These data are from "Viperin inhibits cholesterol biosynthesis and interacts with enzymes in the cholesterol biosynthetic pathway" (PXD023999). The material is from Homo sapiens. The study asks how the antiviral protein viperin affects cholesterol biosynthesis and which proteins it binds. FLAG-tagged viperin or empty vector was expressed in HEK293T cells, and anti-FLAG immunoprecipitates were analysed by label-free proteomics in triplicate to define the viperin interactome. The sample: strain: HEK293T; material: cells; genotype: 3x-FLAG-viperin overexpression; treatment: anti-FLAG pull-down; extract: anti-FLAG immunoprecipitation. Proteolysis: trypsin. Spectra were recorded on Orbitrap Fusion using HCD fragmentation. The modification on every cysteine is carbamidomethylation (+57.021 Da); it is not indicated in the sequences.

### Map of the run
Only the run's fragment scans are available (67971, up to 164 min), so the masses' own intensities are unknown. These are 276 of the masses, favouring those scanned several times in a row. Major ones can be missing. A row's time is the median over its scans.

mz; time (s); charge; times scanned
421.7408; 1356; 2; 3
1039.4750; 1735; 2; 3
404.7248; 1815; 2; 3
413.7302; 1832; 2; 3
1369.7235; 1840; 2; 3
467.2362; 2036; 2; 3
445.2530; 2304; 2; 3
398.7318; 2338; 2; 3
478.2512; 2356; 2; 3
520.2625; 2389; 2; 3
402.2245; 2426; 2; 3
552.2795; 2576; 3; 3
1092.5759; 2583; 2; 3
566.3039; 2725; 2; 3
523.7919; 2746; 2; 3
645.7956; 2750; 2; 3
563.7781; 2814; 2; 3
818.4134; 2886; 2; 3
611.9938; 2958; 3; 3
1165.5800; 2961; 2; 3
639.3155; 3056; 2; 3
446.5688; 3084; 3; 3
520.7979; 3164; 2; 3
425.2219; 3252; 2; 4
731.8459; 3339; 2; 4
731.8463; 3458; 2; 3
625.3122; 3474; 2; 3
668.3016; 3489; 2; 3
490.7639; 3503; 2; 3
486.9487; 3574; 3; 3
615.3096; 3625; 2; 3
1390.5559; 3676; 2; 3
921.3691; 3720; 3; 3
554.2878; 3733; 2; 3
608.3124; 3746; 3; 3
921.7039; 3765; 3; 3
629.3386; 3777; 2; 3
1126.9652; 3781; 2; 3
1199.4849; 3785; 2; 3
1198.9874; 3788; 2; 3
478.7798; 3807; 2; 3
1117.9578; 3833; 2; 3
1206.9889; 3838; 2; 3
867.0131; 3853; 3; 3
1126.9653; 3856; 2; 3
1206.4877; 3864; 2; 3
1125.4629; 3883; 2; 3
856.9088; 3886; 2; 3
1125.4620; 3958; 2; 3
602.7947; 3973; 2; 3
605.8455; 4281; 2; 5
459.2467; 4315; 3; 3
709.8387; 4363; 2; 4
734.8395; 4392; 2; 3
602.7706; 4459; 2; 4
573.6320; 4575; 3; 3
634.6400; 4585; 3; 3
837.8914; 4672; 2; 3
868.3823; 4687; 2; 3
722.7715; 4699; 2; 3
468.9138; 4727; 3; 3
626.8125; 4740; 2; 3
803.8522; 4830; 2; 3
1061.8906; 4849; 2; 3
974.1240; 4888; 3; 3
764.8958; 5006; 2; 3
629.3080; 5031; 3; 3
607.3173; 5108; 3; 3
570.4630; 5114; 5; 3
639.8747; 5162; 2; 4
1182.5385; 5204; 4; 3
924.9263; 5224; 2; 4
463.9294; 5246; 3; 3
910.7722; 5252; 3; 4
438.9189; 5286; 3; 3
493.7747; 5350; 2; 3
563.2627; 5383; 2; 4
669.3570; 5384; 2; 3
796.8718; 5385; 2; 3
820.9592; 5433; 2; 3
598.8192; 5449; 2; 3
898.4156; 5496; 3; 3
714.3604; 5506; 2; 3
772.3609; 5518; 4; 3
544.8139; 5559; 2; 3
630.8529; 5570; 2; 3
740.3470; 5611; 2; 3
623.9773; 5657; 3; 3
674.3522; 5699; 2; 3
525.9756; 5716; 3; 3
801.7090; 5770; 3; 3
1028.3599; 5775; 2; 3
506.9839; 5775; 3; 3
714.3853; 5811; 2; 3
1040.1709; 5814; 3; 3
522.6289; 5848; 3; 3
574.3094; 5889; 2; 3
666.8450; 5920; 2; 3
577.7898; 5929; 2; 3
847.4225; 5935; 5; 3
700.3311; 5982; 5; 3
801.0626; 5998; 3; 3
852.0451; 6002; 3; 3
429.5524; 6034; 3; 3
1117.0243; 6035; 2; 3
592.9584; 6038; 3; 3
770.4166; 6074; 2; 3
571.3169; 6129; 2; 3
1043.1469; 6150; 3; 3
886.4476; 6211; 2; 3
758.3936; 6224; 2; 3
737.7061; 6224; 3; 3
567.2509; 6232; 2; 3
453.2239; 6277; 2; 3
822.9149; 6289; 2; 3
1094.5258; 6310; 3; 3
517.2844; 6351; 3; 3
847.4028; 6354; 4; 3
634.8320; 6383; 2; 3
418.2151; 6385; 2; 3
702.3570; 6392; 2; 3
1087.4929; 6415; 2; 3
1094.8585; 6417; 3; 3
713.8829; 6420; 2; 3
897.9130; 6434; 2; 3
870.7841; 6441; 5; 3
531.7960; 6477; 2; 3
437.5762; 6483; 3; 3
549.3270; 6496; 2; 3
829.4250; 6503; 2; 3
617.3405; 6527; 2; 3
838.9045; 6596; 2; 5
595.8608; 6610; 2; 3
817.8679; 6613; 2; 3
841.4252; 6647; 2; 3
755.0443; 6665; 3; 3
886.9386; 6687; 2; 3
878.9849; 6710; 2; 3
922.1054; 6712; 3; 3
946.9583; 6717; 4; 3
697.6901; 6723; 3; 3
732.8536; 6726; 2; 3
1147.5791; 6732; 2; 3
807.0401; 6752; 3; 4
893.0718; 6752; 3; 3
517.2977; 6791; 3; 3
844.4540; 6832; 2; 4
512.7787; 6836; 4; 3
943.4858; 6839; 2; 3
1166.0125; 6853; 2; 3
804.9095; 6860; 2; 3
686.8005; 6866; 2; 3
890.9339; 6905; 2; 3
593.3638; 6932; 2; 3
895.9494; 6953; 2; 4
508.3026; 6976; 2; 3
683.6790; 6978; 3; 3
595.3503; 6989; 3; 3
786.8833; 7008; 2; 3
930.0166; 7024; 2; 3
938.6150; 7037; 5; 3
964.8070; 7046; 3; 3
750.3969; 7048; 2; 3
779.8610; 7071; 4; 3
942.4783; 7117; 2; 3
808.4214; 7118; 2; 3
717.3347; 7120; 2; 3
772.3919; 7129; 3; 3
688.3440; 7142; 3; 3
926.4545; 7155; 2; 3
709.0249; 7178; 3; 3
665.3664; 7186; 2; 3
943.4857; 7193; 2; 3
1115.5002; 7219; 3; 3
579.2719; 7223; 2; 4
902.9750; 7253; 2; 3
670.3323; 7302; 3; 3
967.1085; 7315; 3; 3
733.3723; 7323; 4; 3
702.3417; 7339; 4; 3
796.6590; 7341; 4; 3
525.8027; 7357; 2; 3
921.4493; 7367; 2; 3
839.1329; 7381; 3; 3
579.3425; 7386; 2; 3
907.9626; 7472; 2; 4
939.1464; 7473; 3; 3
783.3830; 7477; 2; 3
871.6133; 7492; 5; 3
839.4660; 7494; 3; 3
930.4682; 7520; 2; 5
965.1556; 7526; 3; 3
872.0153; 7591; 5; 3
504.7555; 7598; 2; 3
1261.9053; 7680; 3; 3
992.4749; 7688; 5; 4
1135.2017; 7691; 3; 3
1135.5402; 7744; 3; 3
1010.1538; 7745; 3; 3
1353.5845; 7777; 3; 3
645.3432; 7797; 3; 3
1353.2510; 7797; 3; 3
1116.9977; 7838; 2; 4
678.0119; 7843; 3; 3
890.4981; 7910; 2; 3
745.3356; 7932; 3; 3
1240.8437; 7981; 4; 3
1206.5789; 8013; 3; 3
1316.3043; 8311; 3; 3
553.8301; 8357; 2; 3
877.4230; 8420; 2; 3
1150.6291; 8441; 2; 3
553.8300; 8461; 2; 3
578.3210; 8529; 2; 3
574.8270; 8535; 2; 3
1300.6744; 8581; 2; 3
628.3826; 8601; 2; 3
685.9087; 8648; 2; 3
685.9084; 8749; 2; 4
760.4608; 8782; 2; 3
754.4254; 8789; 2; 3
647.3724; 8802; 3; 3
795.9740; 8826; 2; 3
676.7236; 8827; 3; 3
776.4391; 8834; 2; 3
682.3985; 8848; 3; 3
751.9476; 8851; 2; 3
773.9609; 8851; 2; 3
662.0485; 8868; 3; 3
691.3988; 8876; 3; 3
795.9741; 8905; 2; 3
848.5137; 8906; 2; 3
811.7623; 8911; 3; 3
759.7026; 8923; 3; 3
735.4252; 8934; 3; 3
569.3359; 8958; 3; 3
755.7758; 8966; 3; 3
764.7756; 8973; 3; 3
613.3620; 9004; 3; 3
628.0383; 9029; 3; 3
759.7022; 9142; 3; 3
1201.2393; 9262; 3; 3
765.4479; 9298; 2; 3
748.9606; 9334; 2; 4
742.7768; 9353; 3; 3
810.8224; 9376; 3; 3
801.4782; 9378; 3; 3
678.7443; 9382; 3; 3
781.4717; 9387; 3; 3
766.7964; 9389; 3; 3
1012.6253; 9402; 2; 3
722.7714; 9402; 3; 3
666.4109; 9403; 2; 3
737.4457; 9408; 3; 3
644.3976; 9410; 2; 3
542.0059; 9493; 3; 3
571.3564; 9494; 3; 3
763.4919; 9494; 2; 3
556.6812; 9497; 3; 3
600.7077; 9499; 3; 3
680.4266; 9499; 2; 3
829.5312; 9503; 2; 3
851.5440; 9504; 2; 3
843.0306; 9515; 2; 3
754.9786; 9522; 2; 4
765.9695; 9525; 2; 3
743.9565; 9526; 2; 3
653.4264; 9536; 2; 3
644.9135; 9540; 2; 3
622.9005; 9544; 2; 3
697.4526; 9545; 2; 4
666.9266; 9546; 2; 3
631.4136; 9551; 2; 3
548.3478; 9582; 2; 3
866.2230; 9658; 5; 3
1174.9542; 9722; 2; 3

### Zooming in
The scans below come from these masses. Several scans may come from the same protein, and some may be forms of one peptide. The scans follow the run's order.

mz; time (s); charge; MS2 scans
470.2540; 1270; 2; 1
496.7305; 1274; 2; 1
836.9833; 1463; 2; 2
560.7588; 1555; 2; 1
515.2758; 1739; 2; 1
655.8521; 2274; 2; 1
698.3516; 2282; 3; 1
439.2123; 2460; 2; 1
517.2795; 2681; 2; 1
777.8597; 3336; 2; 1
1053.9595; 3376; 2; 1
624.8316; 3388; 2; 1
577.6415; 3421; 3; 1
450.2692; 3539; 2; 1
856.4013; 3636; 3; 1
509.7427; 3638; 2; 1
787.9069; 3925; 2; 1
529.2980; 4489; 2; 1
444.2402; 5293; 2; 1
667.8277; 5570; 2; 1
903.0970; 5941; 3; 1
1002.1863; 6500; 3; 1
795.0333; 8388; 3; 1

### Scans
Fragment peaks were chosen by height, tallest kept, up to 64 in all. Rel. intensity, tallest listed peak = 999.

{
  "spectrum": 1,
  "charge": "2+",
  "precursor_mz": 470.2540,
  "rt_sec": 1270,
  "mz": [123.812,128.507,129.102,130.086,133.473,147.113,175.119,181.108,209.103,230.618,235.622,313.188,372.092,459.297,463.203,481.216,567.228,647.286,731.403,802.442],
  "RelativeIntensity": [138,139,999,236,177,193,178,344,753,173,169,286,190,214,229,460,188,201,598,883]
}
Assigned peaks: 147.113 is y1, 459.297 is y4, 731.403 is y7, 802.442 is y8, 209.103 is b2, 481.216 is b5, 129.102 is y1-H2O, 130.086 is y1-NH3, 463.203 is b5-H2O, 647.286 is b7-H2O, 181.108 is a2, 313.188 is internal PSK
Best hit: HAASNPSKK
Assignment confidence: 99%

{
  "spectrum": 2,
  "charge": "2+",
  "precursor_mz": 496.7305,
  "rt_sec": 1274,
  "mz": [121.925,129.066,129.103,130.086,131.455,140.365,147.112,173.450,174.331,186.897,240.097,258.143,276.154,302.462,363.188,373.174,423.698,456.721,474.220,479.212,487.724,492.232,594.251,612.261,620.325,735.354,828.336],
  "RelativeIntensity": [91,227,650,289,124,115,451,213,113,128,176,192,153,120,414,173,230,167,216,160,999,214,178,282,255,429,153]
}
Assigned peaks: 147.112 is y1, 276.154 is y2, 363.188 is y3, 492.232 is y4, 620.325 is y5, 735.354 is y6, 129.103 is y1-H2O, 130.086 is y1-NH3, 258.143 is y2-H2O, 474.220 is y4-H2O, 423.698 is y7-NH3^2+, 240.097 is b2-H2O, 612.261 is b5-H2O, 828.336 is b7-H2O, 487.724 is precursor-H2O^2+, 373.174 is internal DKE
Best hit: EQDKESEK
Assignment confidence: 99%

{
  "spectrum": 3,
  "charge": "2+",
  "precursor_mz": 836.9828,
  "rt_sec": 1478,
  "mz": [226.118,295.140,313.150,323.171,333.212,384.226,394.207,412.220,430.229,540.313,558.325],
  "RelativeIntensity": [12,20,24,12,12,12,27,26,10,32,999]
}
Assigned peaks: nothing assigned
Best hit: no confident match

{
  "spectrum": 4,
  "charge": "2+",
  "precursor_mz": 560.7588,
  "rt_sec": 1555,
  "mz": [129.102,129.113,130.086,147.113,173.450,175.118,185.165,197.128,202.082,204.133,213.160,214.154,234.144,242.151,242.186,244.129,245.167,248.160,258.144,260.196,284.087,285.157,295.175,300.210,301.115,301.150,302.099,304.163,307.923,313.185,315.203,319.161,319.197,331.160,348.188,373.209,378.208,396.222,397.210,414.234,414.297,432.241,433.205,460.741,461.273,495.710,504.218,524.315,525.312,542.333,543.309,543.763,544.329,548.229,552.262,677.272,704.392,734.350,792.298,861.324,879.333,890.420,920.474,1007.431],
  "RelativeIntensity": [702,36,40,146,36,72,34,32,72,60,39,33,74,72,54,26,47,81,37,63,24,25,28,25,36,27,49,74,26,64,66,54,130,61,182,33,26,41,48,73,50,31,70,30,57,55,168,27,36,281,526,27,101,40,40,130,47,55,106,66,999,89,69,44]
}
Assigned peaks: 175.118 is y1, 304.163 is y2, 433.205 is y3, 548.229 is y4, 677.272 is y5, 792.298 is y6, 879.333 is y7, 1007.431 is y8, 504.218 is y8^2+, 242.186 is b2, 861.324 is y7-H2O, 495.710 is y8-NH3^2+, 331.160 is internal KSD, 129.113 is imm R
Best hit: LKSDEDEER
Assignment confidence: 99%

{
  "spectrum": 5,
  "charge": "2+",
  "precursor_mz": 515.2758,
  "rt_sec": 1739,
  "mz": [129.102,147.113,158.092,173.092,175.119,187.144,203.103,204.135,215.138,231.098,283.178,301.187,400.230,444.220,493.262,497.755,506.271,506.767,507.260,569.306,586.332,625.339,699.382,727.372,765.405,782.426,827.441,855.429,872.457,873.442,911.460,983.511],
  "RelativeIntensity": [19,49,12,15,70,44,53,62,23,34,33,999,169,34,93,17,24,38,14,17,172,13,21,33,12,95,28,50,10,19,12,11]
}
Assigned peaks: 175.119 is y1, 586.332 is y5, 400.230 is y7^2+, 231.098 is b2, 444.220 is b4, 727.372 is b7, 855.429 is b8, 158.092 is y1-NH3, 569.306 is y5-NH3, 782.426 is y7-NH3, 911.460 is y8-NH3, 203.103 is a2, 699.382 is a7, 827.441 is a8, 506.271 is precursor-H2O^2+, 506.767 is precursor-NH3^2+
Best hit: TEGRPSVQR
Assignment confidence: 95%
Alternatives: TEGRPTVNR (5%)

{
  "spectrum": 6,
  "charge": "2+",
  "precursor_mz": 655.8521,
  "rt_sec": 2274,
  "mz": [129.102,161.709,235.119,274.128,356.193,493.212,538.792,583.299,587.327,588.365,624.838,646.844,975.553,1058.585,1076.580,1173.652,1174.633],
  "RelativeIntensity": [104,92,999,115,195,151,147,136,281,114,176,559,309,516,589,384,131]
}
Assigned peaks: 975.553 is y9, 1076.580 is y10, 538.792 is y10^2+, 1173.652 is y11, 587.327 is y11^2+, 235.119 is b2, 129.102 is y1-H2O, 1058.585 is y10-H2O, 646.844 is precursor-H2O^2+
Best hit: HPTGGSFIRPNK
Assignment confidence: 90%

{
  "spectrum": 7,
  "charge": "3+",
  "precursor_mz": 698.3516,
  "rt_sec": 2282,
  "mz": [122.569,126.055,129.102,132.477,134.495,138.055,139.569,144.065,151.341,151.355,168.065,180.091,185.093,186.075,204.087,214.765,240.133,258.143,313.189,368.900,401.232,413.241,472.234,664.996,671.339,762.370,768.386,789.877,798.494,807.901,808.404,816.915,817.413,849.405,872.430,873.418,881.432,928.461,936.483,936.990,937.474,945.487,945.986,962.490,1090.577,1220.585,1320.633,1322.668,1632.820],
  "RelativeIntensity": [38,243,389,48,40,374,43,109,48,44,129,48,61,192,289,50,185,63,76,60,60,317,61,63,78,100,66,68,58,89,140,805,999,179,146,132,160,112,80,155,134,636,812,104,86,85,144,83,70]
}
Assigned peaks: 762.370 is y6, 849.405 is y7, 962.490 is y8, 1320.633 is y11, 768.386 is y13^2+, 1632.820 is y14, 816.915 is y14^2+, 881.432 is y15^2+, 258.143 is b2, 928.461 is b8, 872.430 is b15^2+, 129.102 is y1-H2O, 807.901 is y14-H2O^2+, 808.404 is y14-NH3^2+, 240.133 is b2-H2O, 138.055 is HexNAc fragment, 144.065 is HexNAc fragment, 168.065 is HexNAc-2H2O, 186.075 is HexNAc-H2O, 204.087 is HexNAc, 945.487 is Y0^2+, 185.093 is internal PS, 671.339 is internal PSKTEQ, 817.413 is y14^2+ isotope, 945.986 is Y0^2+ isotope
Best hit: KEPSKTEQLSCMRPAK and O-linked sugar of composition HexNAc1 (+203.079 Da), position not fixed by the fragments
Assignment confidence: 90%

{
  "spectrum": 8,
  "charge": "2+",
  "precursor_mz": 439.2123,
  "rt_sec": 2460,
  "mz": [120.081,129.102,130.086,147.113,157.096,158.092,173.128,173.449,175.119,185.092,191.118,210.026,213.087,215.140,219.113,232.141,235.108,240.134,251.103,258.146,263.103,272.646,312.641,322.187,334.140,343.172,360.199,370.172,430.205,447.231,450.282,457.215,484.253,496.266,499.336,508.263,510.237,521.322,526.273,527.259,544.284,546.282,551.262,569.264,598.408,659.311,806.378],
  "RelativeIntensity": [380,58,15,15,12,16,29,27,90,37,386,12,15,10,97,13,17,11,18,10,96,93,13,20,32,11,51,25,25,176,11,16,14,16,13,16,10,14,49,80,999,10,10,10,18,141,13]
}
Assigned peaks: 175.119 is y1, 360.199 is y3, 447.231 is y4, 544.284 is y5, 272.646 is y5^2+, 659.311 is y6, 806.378 is y7, 219.113 is b2, 334.140 is b3, 158.092 is y1-NH3, 343.172 is y3-NH3, 526.273 is y5-H2O, 527.259 is y5-NH3, 191.118 is a2, 430.205 is precursor-H2O^2+, 157.096 is internal PS-CO, 185.092 is internal PS, 213.087 is internal DP, 235.108 is internal FD-CO, 263.103 is internal FD, 370.172 is internal PSGQ, 120.081 is imm F
Best hit: AFDPSGQR
Assignment confidence: 99%

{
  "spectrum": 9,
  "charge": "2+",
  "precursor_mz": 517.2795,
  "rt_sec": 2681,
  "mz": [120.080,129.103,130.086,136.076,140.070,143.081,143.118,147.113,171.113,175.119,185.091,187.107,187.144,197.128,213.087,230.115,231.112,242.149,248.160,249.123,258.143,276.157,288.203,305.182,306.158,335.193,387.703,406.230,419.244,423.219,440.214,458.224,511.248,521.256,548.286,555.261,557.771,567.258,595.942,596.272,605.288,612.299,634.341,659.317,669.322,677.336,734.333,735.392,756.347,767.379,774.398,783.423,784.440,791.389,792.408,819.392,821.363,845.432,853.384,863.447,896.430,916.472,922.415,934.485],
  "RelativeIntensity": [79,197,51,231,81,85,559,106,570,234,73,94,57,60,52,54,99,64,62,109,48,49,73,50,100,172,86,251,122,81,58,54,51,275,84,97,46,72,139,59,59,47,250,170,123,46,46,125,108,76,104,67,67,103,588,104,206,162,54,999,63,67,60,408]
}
Assigned peaks: 147.113 is y1, 248.160 is y2, 335.193 is y3, 406.230 is y4, 521.256 is y5, 634.341 is y6, 735.392 is y7, 792.408 is y8, 863.447 is y9, 934.485 is y10, 171.113 is b2, 242.149 is b3, 129.103 is y1-H2O, 130.086 is y1-NH3, 774.398 is y8-H2O, 387.703 is y8-H2O^2+, 845.432 is y9-H2O, 423.219 is y9-H2O^2+, 916.472 is y10-H2O, 143.118 is a2, 143.081 is internal AA, 230.115 is internal AGT
Best hit: VAAGTLDASTK
Assignment confidence: 99%

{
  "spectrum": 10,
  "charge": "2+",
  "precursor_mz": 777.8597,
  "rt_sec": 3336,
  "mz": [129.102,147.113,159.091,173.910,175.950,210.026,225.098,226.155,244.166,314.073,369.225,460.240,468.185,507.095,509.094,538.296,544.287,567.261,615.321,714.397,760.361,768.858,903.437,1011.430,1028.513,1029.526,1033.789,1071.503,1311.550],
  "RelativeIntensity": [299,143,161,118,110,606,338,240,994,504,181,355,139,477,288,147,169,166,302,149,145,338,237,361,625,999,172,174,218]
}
Assigned peaks: 147.113 is y1, 244.166 is y2, 544.287 is y4, 615.321 is y5, 714.397 is y6, 225.098 is b2, 468.185 is b4, 1011.430 is b9, 1311.550 is b11, 129.102 is y1-H2O, 226.155 is y2-H2O, 768.858 is precursor-H2O^2+, 159.091 is imm W
Best hit: HSQDVNCVAWNPK
Assignment confidence: 99%

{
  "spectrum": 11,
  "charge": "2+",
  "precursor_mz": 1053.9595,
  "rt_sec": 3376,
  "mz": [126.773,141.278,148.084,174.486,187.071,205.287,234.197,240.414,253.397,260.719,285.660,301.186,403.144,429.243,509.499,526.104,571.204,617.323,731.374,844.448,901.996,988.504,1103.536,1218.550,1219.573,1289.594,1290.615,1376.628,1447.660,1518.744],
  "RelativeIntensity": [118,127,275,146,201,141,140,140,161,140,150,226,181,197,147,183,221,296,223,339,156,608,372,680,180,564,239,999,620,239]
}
Assigned peaks: 301.186 is y3, 429.243 is y5, 617.323 is y7, 844.448 is y9, 988.504 is y11, 1103.536 is y12, 1218.550 is y13, 1289.594 is y14, 1376.628 is y15, 1447.660 is y16, 403.144 is b4, 187.071 is internal EG
Best hit: SEGEGEAASADDGSLNTSGAGPK
Assignment confidence: 99%

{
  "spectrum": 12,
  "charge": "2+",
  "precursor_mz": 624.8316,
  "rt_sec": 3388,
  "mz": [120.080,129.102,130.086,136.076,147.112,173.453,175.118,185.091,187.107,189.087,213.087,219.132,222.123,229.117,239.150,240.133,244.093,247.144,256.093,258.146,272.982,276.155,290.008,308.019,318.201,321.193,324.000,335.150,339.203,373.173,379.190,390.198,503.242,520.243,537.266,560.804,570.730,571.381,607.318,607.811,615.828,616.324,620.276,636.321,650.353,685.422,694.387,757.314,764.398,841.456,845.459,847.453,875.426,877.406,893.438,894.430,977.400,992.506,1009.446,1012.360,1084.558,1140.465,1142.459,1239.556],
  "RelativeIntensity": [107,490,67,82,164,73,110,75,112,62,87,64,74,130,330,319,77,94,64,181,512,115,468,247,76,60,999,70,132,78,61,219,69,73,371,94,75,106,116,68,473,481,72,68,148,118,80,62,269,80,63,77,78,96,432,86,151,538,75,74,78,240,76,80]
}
Assigned peaks: 147.112 is y1, 276.155 is y2, 390.198 is y3, 537.266 is y4, 650.353 is y5, 764.398 is y6, 893.438 is y7, 992.506 is y8, 560.804 is y9^2+, 129.102 is y1-H2O, 130.086 is y1-NH3, 258.146 is y2-H2O, 373.173 is y3-NH3, 520.243 is y4-NH3, 875.426 is y7-H2O, 239.150 is b2-H2O, 240.133 is b2-NH3, 339.203 is b3-NH3, 694.387 is b6-H2O, 841.456 is b7-H2O, 615.828 is precursor-H2O^2+, 616.324 is precursor-NH3^2+, 229.117 is internal VE, 244.093 is internal EN, 120.080 is imm F
Best hit: QKVENLFNEK
Assignment confidence: 99%

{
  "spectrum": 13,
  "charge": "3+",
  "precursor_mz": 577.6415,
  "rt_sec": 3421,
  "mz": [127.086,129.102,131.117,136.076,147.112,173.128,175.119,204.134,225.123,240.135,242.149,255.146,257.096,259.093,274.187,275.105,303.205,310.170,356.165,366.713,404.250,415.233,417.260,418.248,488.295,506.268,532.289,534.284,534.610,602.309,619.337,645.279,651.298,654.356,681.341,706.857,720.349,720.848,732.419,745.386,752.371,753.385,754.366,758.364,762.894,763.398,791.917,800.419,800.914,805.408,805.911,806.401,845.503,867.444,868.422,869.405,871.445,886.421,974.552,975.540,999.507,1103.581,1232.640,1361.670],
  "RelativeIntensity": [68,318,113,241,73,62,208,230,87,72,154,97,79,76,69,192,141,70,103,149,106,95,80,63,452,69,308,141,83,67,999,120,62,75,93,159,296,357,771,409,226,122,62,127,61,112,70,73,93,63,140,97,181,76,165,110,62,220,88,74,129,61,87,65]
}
Assigned peaks: 175.119 is y1, 417.260 is y3, 488.295 is y4, 619.337 is y5, 310.170 is y5^2+, 732.419 is y6, 366.713 is y6^2+, 845.503 is y7, 974.552 is y8, 1103.581 is y9, 1232.640 is y10, 1361.670 is y11, 681.341 is y11^2+, 745.386 is y12^2+, 242.149 is b2, 886.421 is b7, 999.507 is b8, 602.309 is y5-NH3, 800.419 is y13-H2O^2+, 800.914 is y13-NH3^2+, 225.123 is b2-NH3, 869.405 is b7-NH3, 259.093 is internal EE
Best hit: IQKEEEEILMANKR
Assignment confidence: 99%

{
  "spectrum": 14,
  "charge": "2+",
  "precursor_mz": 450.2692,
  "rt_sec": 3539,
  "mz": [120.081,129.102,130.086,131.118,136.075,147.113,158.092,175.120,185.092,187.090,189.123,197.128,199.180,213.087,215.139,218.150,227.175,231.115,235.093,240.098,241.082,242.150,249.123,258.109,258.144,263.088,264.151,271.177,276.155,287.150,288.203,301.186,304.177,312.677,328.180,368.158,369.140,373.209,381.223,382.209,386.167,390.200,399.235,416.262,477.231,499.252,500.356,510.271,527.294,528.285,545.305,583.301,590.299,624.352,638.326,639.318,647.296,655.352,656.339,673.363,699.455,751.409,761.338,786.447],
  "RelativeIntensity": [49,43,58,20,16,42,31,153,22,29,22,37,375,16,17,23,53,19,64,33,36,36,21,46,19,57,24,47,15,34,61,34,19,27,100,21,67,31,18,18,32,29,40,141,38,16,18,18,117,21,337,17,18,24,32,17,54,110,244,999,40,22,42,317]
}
Assigned peaks: 175.120 is y1, 288.203 is y2, 416.262 is y3, 545.305 is y4, 673.363 is y5, 786.447 is y6, 227.175 is b2, 158.092 is y1-NH3, 271.177 is y2-NH3, 399.235 is y3-NH3, 527.294 is y4-H2O, 264.151 is y4-H2O^2+, 655.352 is y5-H2O, 656.339 is y5-NH3, 328.180 is y5-H2O^2+, 199.180 is a2, 240.098 is internal QE-H2O, 242.150 is internal IQ, 258.109 is internal QE, 368.158 is internal QEQ-H2O, 386.167 is internal QEQ, 499.252 is internal IQEQ
Best hit: LIQEQLR
Assignment confidence: 50%
Alternatives: LLQEQLR (50%)

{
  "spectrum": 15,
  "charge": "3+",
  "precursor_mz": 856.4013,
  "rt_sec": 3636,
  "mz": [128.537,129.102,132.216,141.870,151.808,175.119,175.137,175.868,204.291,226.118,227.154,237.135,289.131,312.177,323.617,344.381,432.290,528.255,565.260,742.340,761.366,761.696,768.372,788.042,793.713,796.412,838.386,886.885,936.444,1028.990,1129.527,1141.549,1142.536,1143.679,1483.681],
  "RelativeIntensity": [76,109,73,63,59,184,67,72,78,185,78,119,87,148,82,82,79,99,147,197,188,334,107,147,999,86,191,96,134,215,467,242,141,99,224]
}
Assigned peaks: 175.119 is y1, 312.177 is y2, 528.255 is y4, 838.386 is y6, 1129.527 is y9, 565.260 is y9^2+, 1483.681 is y12, 742.340 is y12^2+, 1028.990 is y17^2+, 1141.549 is y19^2+, 761.366 is y19^3+, 793.713 is y20^3+, 796.412 is b8, 768.372 is b14^2+, 226.118 is internal PQ, 289.131 is internal CK, 761.696 is y19^3+ isotope
Best hit: GMPPQSVVCKPQEPGHFYSEHR
Assignment confidence: 90%

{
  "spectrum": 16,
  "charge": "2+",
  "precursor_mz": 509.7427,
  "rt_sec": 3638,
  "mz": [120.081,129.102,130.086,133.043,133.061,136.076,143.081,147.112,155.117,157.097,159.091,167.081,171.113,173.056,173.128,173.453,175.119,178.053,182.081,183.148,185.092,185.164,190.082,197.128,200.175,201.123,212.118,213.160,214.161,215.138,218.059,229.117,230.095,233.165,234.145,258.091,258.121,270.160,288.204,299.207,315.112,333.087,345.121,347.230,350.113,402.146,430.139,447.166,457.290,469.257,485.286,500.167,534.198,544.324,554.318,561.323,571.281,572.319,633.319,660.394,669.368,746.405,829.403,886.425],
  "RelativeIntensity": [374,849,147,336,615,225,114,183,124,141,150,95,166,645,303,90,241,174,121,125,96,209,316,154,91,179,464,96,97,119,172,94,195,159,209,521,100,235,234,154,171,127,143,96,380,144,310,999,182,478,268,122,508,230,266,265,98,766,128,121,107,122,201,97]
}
Assigned peaks: 133.061 is y1, 190.082 is y2, 350.113 is y3, 447.166 is y4, 534.198 is y5, 299.207 is b3, 485.286 is b4, 572.319 is b5, 669.368 is b6, 829.403 is b7, 886.425 is b8, 173.056 is y2-NH3, 333.087 is y3-NH3, 430.139 is y4-NH3, 234.145 is b4-H2O^2+, 200.175 is a2, 457.290 is a4, 544.324 is a5, 157.097 is internal SP-CO, 167.081 is internal SP-H2O, 171.113 is internal VA, 185.092 is internal SP, 218.059 is internal CG, 230.095 is internal PC-CO, 258.091 is internal PC, 315.112 is internal PCG, 345.121 is internal SPC, 402.146 is internal SPCG, 133.043 is imm C(cam), 159.091 is imm W
Best hit: KVAWSPCGN
Assignment confidence: 99%

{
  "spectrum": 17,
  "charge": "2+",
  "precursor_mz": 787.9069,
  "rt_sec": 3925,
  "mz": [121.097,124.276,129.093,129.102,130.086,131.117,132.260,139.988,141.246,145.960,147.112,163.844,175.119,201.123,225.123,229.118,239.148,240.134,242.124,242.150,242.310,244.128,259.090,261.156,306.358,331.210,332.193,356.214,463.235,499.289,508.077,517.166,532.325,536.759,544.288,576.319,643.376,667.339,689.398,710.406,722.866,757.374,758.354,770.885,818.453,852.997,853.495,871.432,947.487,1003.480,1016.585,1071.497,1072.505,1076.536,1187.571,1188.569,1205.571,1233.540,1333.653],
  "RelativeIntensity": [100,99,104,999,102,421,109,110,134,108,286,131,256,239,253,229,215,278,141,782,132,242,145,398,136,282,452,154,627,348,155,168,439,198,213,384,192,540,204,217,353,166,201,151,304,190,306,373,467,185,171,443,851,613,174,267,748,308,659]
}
Compared with scan 13, this peptide measures about 156.10 Da lighter. The peaks in common include scan 13's b2. Shifted by that mass: that scan's y3 to 261.156 (y2 here), y4 to 332.193 (y3 here), y5 to 463.235 (y4 here), y6 to 576.319 (y5 here), y7 to 689.398 (y6 here).
Assigned peaks: 147.112 is y1, 261.156 is y2, 332.193 is y3, 463.235 is y4, 576.319 is y5, 689.398 is y6, 818.453 is y7, 947.487 is y8, 1076.536 is y9, 1205.571 is y10, 667.339 is y11^2+, 242.150 is b2, 499.289 is b4, 757.374 is b6, 129.102 is y1-H2O, 130.086 is y1-NH3, 244.128 is y2-NH3, 1187.571 is y10-H2O, 225.123 is b2-NH3
Best hit: IQKEEEEILMANK
Assignment confidence: 99%

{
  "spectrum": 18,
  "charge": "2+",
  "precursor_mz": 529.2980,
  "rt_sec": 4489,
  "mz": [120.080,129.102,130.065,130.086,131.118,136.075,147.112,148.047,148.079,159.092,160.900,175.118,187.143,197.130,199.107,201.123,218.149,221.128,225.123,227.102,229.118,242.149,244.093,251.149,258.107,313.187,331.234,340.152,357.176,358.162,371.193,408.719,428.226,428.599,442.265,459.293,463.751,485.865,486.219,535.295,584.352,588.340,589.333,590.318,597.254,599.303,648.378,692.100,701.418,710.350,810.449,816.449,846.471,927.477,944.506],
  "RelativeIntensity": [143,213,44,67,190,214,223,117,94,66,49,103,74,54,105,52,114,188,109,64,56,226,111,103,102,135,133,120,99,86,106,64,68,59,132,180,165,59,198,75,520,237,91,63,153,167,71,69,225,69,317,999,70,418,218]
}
Assigned peaks: 147.112 is y1, 218.149 is y2, 331.234 is y3, 459.293 is y4, 588.340 is y5, 701.418 is y6, 816.449 is y7, 408.719 is y7^2+, 944.506 is y8, 242.149 is b2, 357.176 is b3, 599.303 is b5, 129.102 is y1-H2O, 130.086 is y1-NH3, 201.123 is y2-NH3, 442.265 is y4-NH3, 927.477 is y8-NH3, 463.751 is y8-H2O^2+, 225.123 is b2-NH3, 340.152 is b3-NH3, 229.118 is internal DL, 244.093 is internal QD, 258.107 is internal EQ, 313.187 is internal QLA, 358.162 is internal DLE, 371.193 is internal LEQ, 486.219 is internal QDLE
Best hit: IQDLEQLAK
Assignment confidence: 99%

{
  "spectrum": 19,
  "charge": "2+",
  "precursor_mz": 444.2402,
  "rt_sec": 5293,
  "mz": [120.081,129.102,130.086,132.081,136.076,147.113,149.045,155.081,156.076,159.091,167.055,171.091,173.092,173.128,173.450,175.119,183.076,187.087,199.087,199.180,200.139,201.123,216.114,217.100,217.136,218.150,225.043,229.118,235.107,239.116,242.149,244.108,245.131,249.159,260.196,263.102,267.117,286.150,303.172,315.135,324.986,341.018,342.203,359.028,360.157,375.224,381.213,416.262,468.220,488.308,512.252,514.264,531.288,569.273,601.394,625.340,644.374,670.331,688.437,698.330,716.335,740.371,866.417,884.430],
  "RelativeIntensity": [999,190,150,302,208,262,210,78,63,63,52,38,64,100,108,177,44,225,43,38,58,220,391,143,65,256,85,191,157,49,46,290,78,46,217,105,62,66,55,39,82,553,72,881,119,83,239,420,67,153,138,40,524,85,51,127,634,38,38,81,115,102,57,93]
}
Assigned peaks: 175.119 is y1, 416.262 is y3, 531.288 is y4, 644.374 is y5, 244.108 is b2, 286.150 is y2-NH3, 514.264 is y4-NH3, 216.114 is a2, 342.203 is internal IDL, 159.091 is imm W
Best hit: GWIDLQR
Assignment confidence: 99%

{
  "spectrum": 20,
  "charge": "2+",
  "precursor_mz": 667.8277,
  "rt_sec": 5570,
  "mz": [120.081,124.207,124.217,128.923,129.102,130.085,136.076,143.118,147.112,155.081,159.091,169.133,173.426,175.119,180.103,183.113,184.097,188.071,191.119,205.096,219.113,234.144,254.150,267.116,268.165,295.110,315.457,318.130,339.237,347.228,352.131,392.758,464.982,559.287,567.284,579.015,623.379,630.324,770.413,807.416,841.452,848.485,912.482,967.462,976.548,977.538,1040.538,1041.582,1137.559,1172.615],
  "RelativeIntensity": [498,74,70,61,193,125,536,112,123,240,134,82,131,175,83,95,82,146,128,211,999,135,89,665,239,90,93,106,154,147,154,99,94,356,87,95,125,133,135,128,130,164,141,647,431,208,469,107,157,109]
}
Assigned peaks: 147.112 is y1, 234.144 is y2, 347.228 is y3, 623.379 is y5, 770.413 is y6, 841.452 is y7, 912.482 is y8, 1040.538 is y10, 295.110 is b2, 352.131 is b3, 129.102 is y1-H2O, 130.085 is y1-NH3, 848.485 is y8-CH4SO, 976.548 is y10-CH4SO, 267.116 is a2, 136.076 is imm Y
Best hit: YMGAAAM[+15.9949]YLISK
Assignment confidence: 99%

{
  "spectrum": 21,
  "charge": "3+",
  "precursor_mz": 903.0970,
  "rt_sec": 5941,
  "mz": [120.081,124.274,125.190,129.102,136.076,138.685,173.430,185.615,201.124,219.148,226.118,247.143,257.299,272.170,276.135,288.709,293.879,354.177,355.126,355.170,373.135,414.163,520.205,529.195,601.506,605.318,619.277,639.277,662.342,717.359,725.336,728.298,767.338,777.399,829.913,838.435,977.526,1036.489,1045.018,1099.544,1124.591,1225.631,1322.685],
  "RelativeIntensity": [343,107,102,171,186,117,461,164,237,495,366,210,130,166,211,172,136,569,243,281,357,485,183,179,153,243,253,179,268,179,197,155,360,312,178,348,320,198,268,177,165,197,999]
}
Assigned peaks: 355.170 is y3, 605.318 is y5, 777.399 is y7, 977.526 is y9, 1124.591 is y10, 1225.631 is y11, 1322.685 is y12, 838.435 is y15^2+, 1045.018 is y19^2+, 247.143 is b2, 619.277 is b5, 226.118 is y4-NH3^2+, 717.359 is y13-NH3^2+, 829.913 is y15-NH3^2+, 1036.489 is y19-NH3^2+, 219.148 is a2, 201.124 is internal SL, 276.135 is internal FQ, 354.177 is internal PQQ, 355.126 is internal QED-H2O, 373.135 is internal QED, 414.163 is internal DPNS, 520.205 is internal FQED, 639.277 is internal PNSDPQ, 120.081 is imm F
Best hit: VFQEDPNSDPQQPTFSLTAHLHQA
Assignment confidence: 90%

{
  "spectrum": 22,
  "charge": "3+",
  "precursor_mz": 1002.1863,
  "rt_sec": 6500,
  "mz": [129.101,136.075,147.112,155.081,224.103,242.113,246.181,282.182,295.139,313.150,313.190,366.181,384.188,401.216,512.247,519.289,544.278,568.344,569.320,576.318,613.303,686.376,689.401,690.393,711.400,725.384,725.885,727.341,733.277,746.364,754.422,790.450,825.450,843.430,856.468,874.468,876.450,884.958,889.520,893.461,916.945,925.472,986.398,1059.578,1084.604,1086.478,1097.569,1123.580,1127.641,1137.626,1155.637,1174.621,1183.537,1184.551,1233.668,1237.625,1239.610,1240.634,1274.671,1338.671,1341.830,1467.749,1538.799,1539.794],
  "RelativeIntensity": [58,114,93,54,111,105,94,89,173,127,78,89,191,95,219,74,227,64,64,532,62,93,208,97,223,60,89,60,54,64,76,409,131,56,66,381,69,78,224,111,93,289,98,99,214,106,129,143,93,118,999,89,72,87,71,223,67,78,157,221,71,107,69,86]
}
Assigned peaks: 147.112 is y1, 246.181 is y2, 519.289 is y4, 576.318 is y5, 689.401 is y6, 790.450 is y7, 889.520 is y8, 1123.580 is y10, 1237.625 is y11, 1338.671 is y12, 925.472 is y18^2+, 1240.634 is y24^2+, 711.400 is b7, 874.468 is b8, 1084.604 is b10, 1155.637 is b11, 1538.799 is b16, 129.101 is y1-H2O, 1059.578 is y10-CH4SO, 1274.671 is y12-CH4SO, 893.461 is y18-CH4SO^2+, 916.945 is y18-NH3^2+, 313.190 is b3-H2O, 1137.626 is b11-H2O, 569.320 is b11-H2O^2+, 725.384 is b15-H2O^2+, 725.885 is b15-NH3^2+, 1127.641 is a11, 155.081 is internal PG, 224.103 is internal PGS-H2O, 242.113 is internal PGS, 282.182 is internal PLA, 313.150 is internal APGS, 384.188 is internal PGSAA, 512.247 is internal PGSAAQ, 544.278 is internal PPSVY, 136.075 is imm Y, 1539.794 is b16 isotope
Best hit: KTTPPSVYPLAPGSAAQTNSM[+15.9949]VTLGCLVK
Assignment confidence: 99%

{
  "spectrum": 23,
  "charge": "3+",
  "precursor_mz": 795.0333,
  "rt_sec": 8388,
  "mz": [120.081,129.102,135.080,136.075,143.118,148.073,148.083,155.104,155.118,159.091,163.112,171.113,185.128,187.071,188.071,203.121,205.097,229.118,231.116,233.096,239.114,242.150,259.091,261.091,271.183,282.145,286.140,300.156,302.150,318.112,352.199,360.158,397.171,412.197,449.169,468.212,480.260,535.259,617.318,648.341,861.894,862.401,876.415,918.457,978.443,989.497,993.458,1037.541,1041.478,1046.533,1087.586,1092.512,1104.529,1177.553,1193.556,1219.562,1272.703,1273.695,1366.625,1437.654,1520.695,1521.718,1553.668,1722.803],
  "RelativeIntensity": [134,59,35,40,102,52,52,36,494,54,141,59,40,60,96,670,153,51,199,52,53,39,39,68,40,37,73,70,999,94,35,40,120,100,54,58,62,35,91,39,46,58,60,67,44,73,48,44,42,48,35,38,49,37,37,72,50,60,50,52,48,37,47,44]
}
Assigned peaks: 205.097 is y1, 302.150 is y2, 918.457 is y7, 1177.553 is y9, 1520.695 is y12, 231.116 is b2, 360.158 is b3, 1041.478 is b18^2+, 412.197 is y3-H2O, 203.121 is a2, 143.118 is internal GL-CO, 171.113 is internal GL, 187.071 is internal EG, 229.118 is internal LD, 233.096 is internal ME-CO, 239.114 is internal HT, 242.150 is internal IQ, 261.091 is internal ME, 282.145 is internal EGL-H2O, 286.140 is internal GLD, 300.156 is internal EGL, 318.112 is internal MEG, 352.199 is internal THI, 449.169 is internal DAFD, 480.260 is internal THIQ, 120.081 is imm F, 159.091 is imm W
Best hit: VMEGLDAFDDLMQHTHIQPW
Assignment confidence: 90%

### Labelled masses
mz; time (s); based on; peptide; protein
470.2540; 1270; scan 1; HAASNPSKK; HNRNPUL1
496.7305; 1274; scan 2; EQDKESEK; BNIP1
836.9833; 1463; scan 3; unassigned; -
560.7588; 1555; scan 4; LKSDEDEER; FKBP10
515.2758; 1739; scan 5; TEGRPSVQR; AMOT
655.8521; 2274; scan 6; HPTGGSFIRPNK; TBCE
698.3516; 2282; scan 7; KEPSKTEQLSCMRPAK and O-linked sugar of composition HexNAc1 (+203.079 Da), position not fixed by the fragments; AMOT
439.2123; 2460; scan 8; AFDPSGQR; CIAO1
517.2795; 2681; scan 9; VAAGTLDASTK; NCAPH
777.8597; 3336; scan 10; HSQDVNCVAWNPK; CIAO1
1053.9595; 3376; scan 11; SEGEGEAASADDGSLNTSGAGPK; BABAM1
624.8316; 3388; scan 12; QKVENLFNEK; GTF2I
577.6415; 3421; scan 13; IQKEEEEILMANKR; AMOT
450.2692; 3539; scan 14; LIQEQLR (I or L uncertain); AMOT (or a close relative)
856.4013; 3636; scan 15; GMPPQSVVCKPQEPGHFYSEHR; AMOT
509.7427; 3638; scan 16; KVAWSPCGN; CIAO1
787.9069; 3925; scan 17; IQKEEEEILMANK; AMOT
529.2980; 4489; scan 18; IQDLEQLAK; BNIP1
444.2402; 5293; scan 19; GWIDLQR; CBFB (or a close relative)
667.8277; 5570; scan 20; YMGAAAM[+15.9949]YLISK; PTGES2
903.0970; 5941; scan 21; VFQEDPNSDPQQPTFSLTAHLHQA; CIAO1
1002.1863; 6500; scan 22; KTTPPSVYPLAPGSAAQTNSM[+15.9949]VTLGCLVK; -
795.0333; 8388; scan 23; VMEGLDAFDDLMQHTHIQPW; PTGES2

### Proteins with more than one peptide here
- Scans 2 and 18: 2 peptides of Vesicle transport protein SEC20 (BNIP1, Q12981). These scans cover residues 58-74 of its 228 residues.
- Scans 5, 7, 13, 14, 15 and 17: 6 peptides of Angiomotin (AMOT, Q4VCS5). These scans cover residues 18-24, 143-151, 246-267, 727-740 and 771-786 of its 1084 residues. 1 of the peptides could also come from a close relative.
- Scans 8, 10, 16 and 21: 4 peptides of Probable cytosolic iron-sulfur protein assembly protein CIAO1 (CIAO1, O76071). These scans cover residues 66-74, 201-208 and 278-314 of its 339 residues.
- Scans 20 and 23: 2 peptides of Prostaglandin E synthase 2 (PTGES2, Q9H7Z7). These scans cover residues 280-291 and 343-362 of its 377 residues.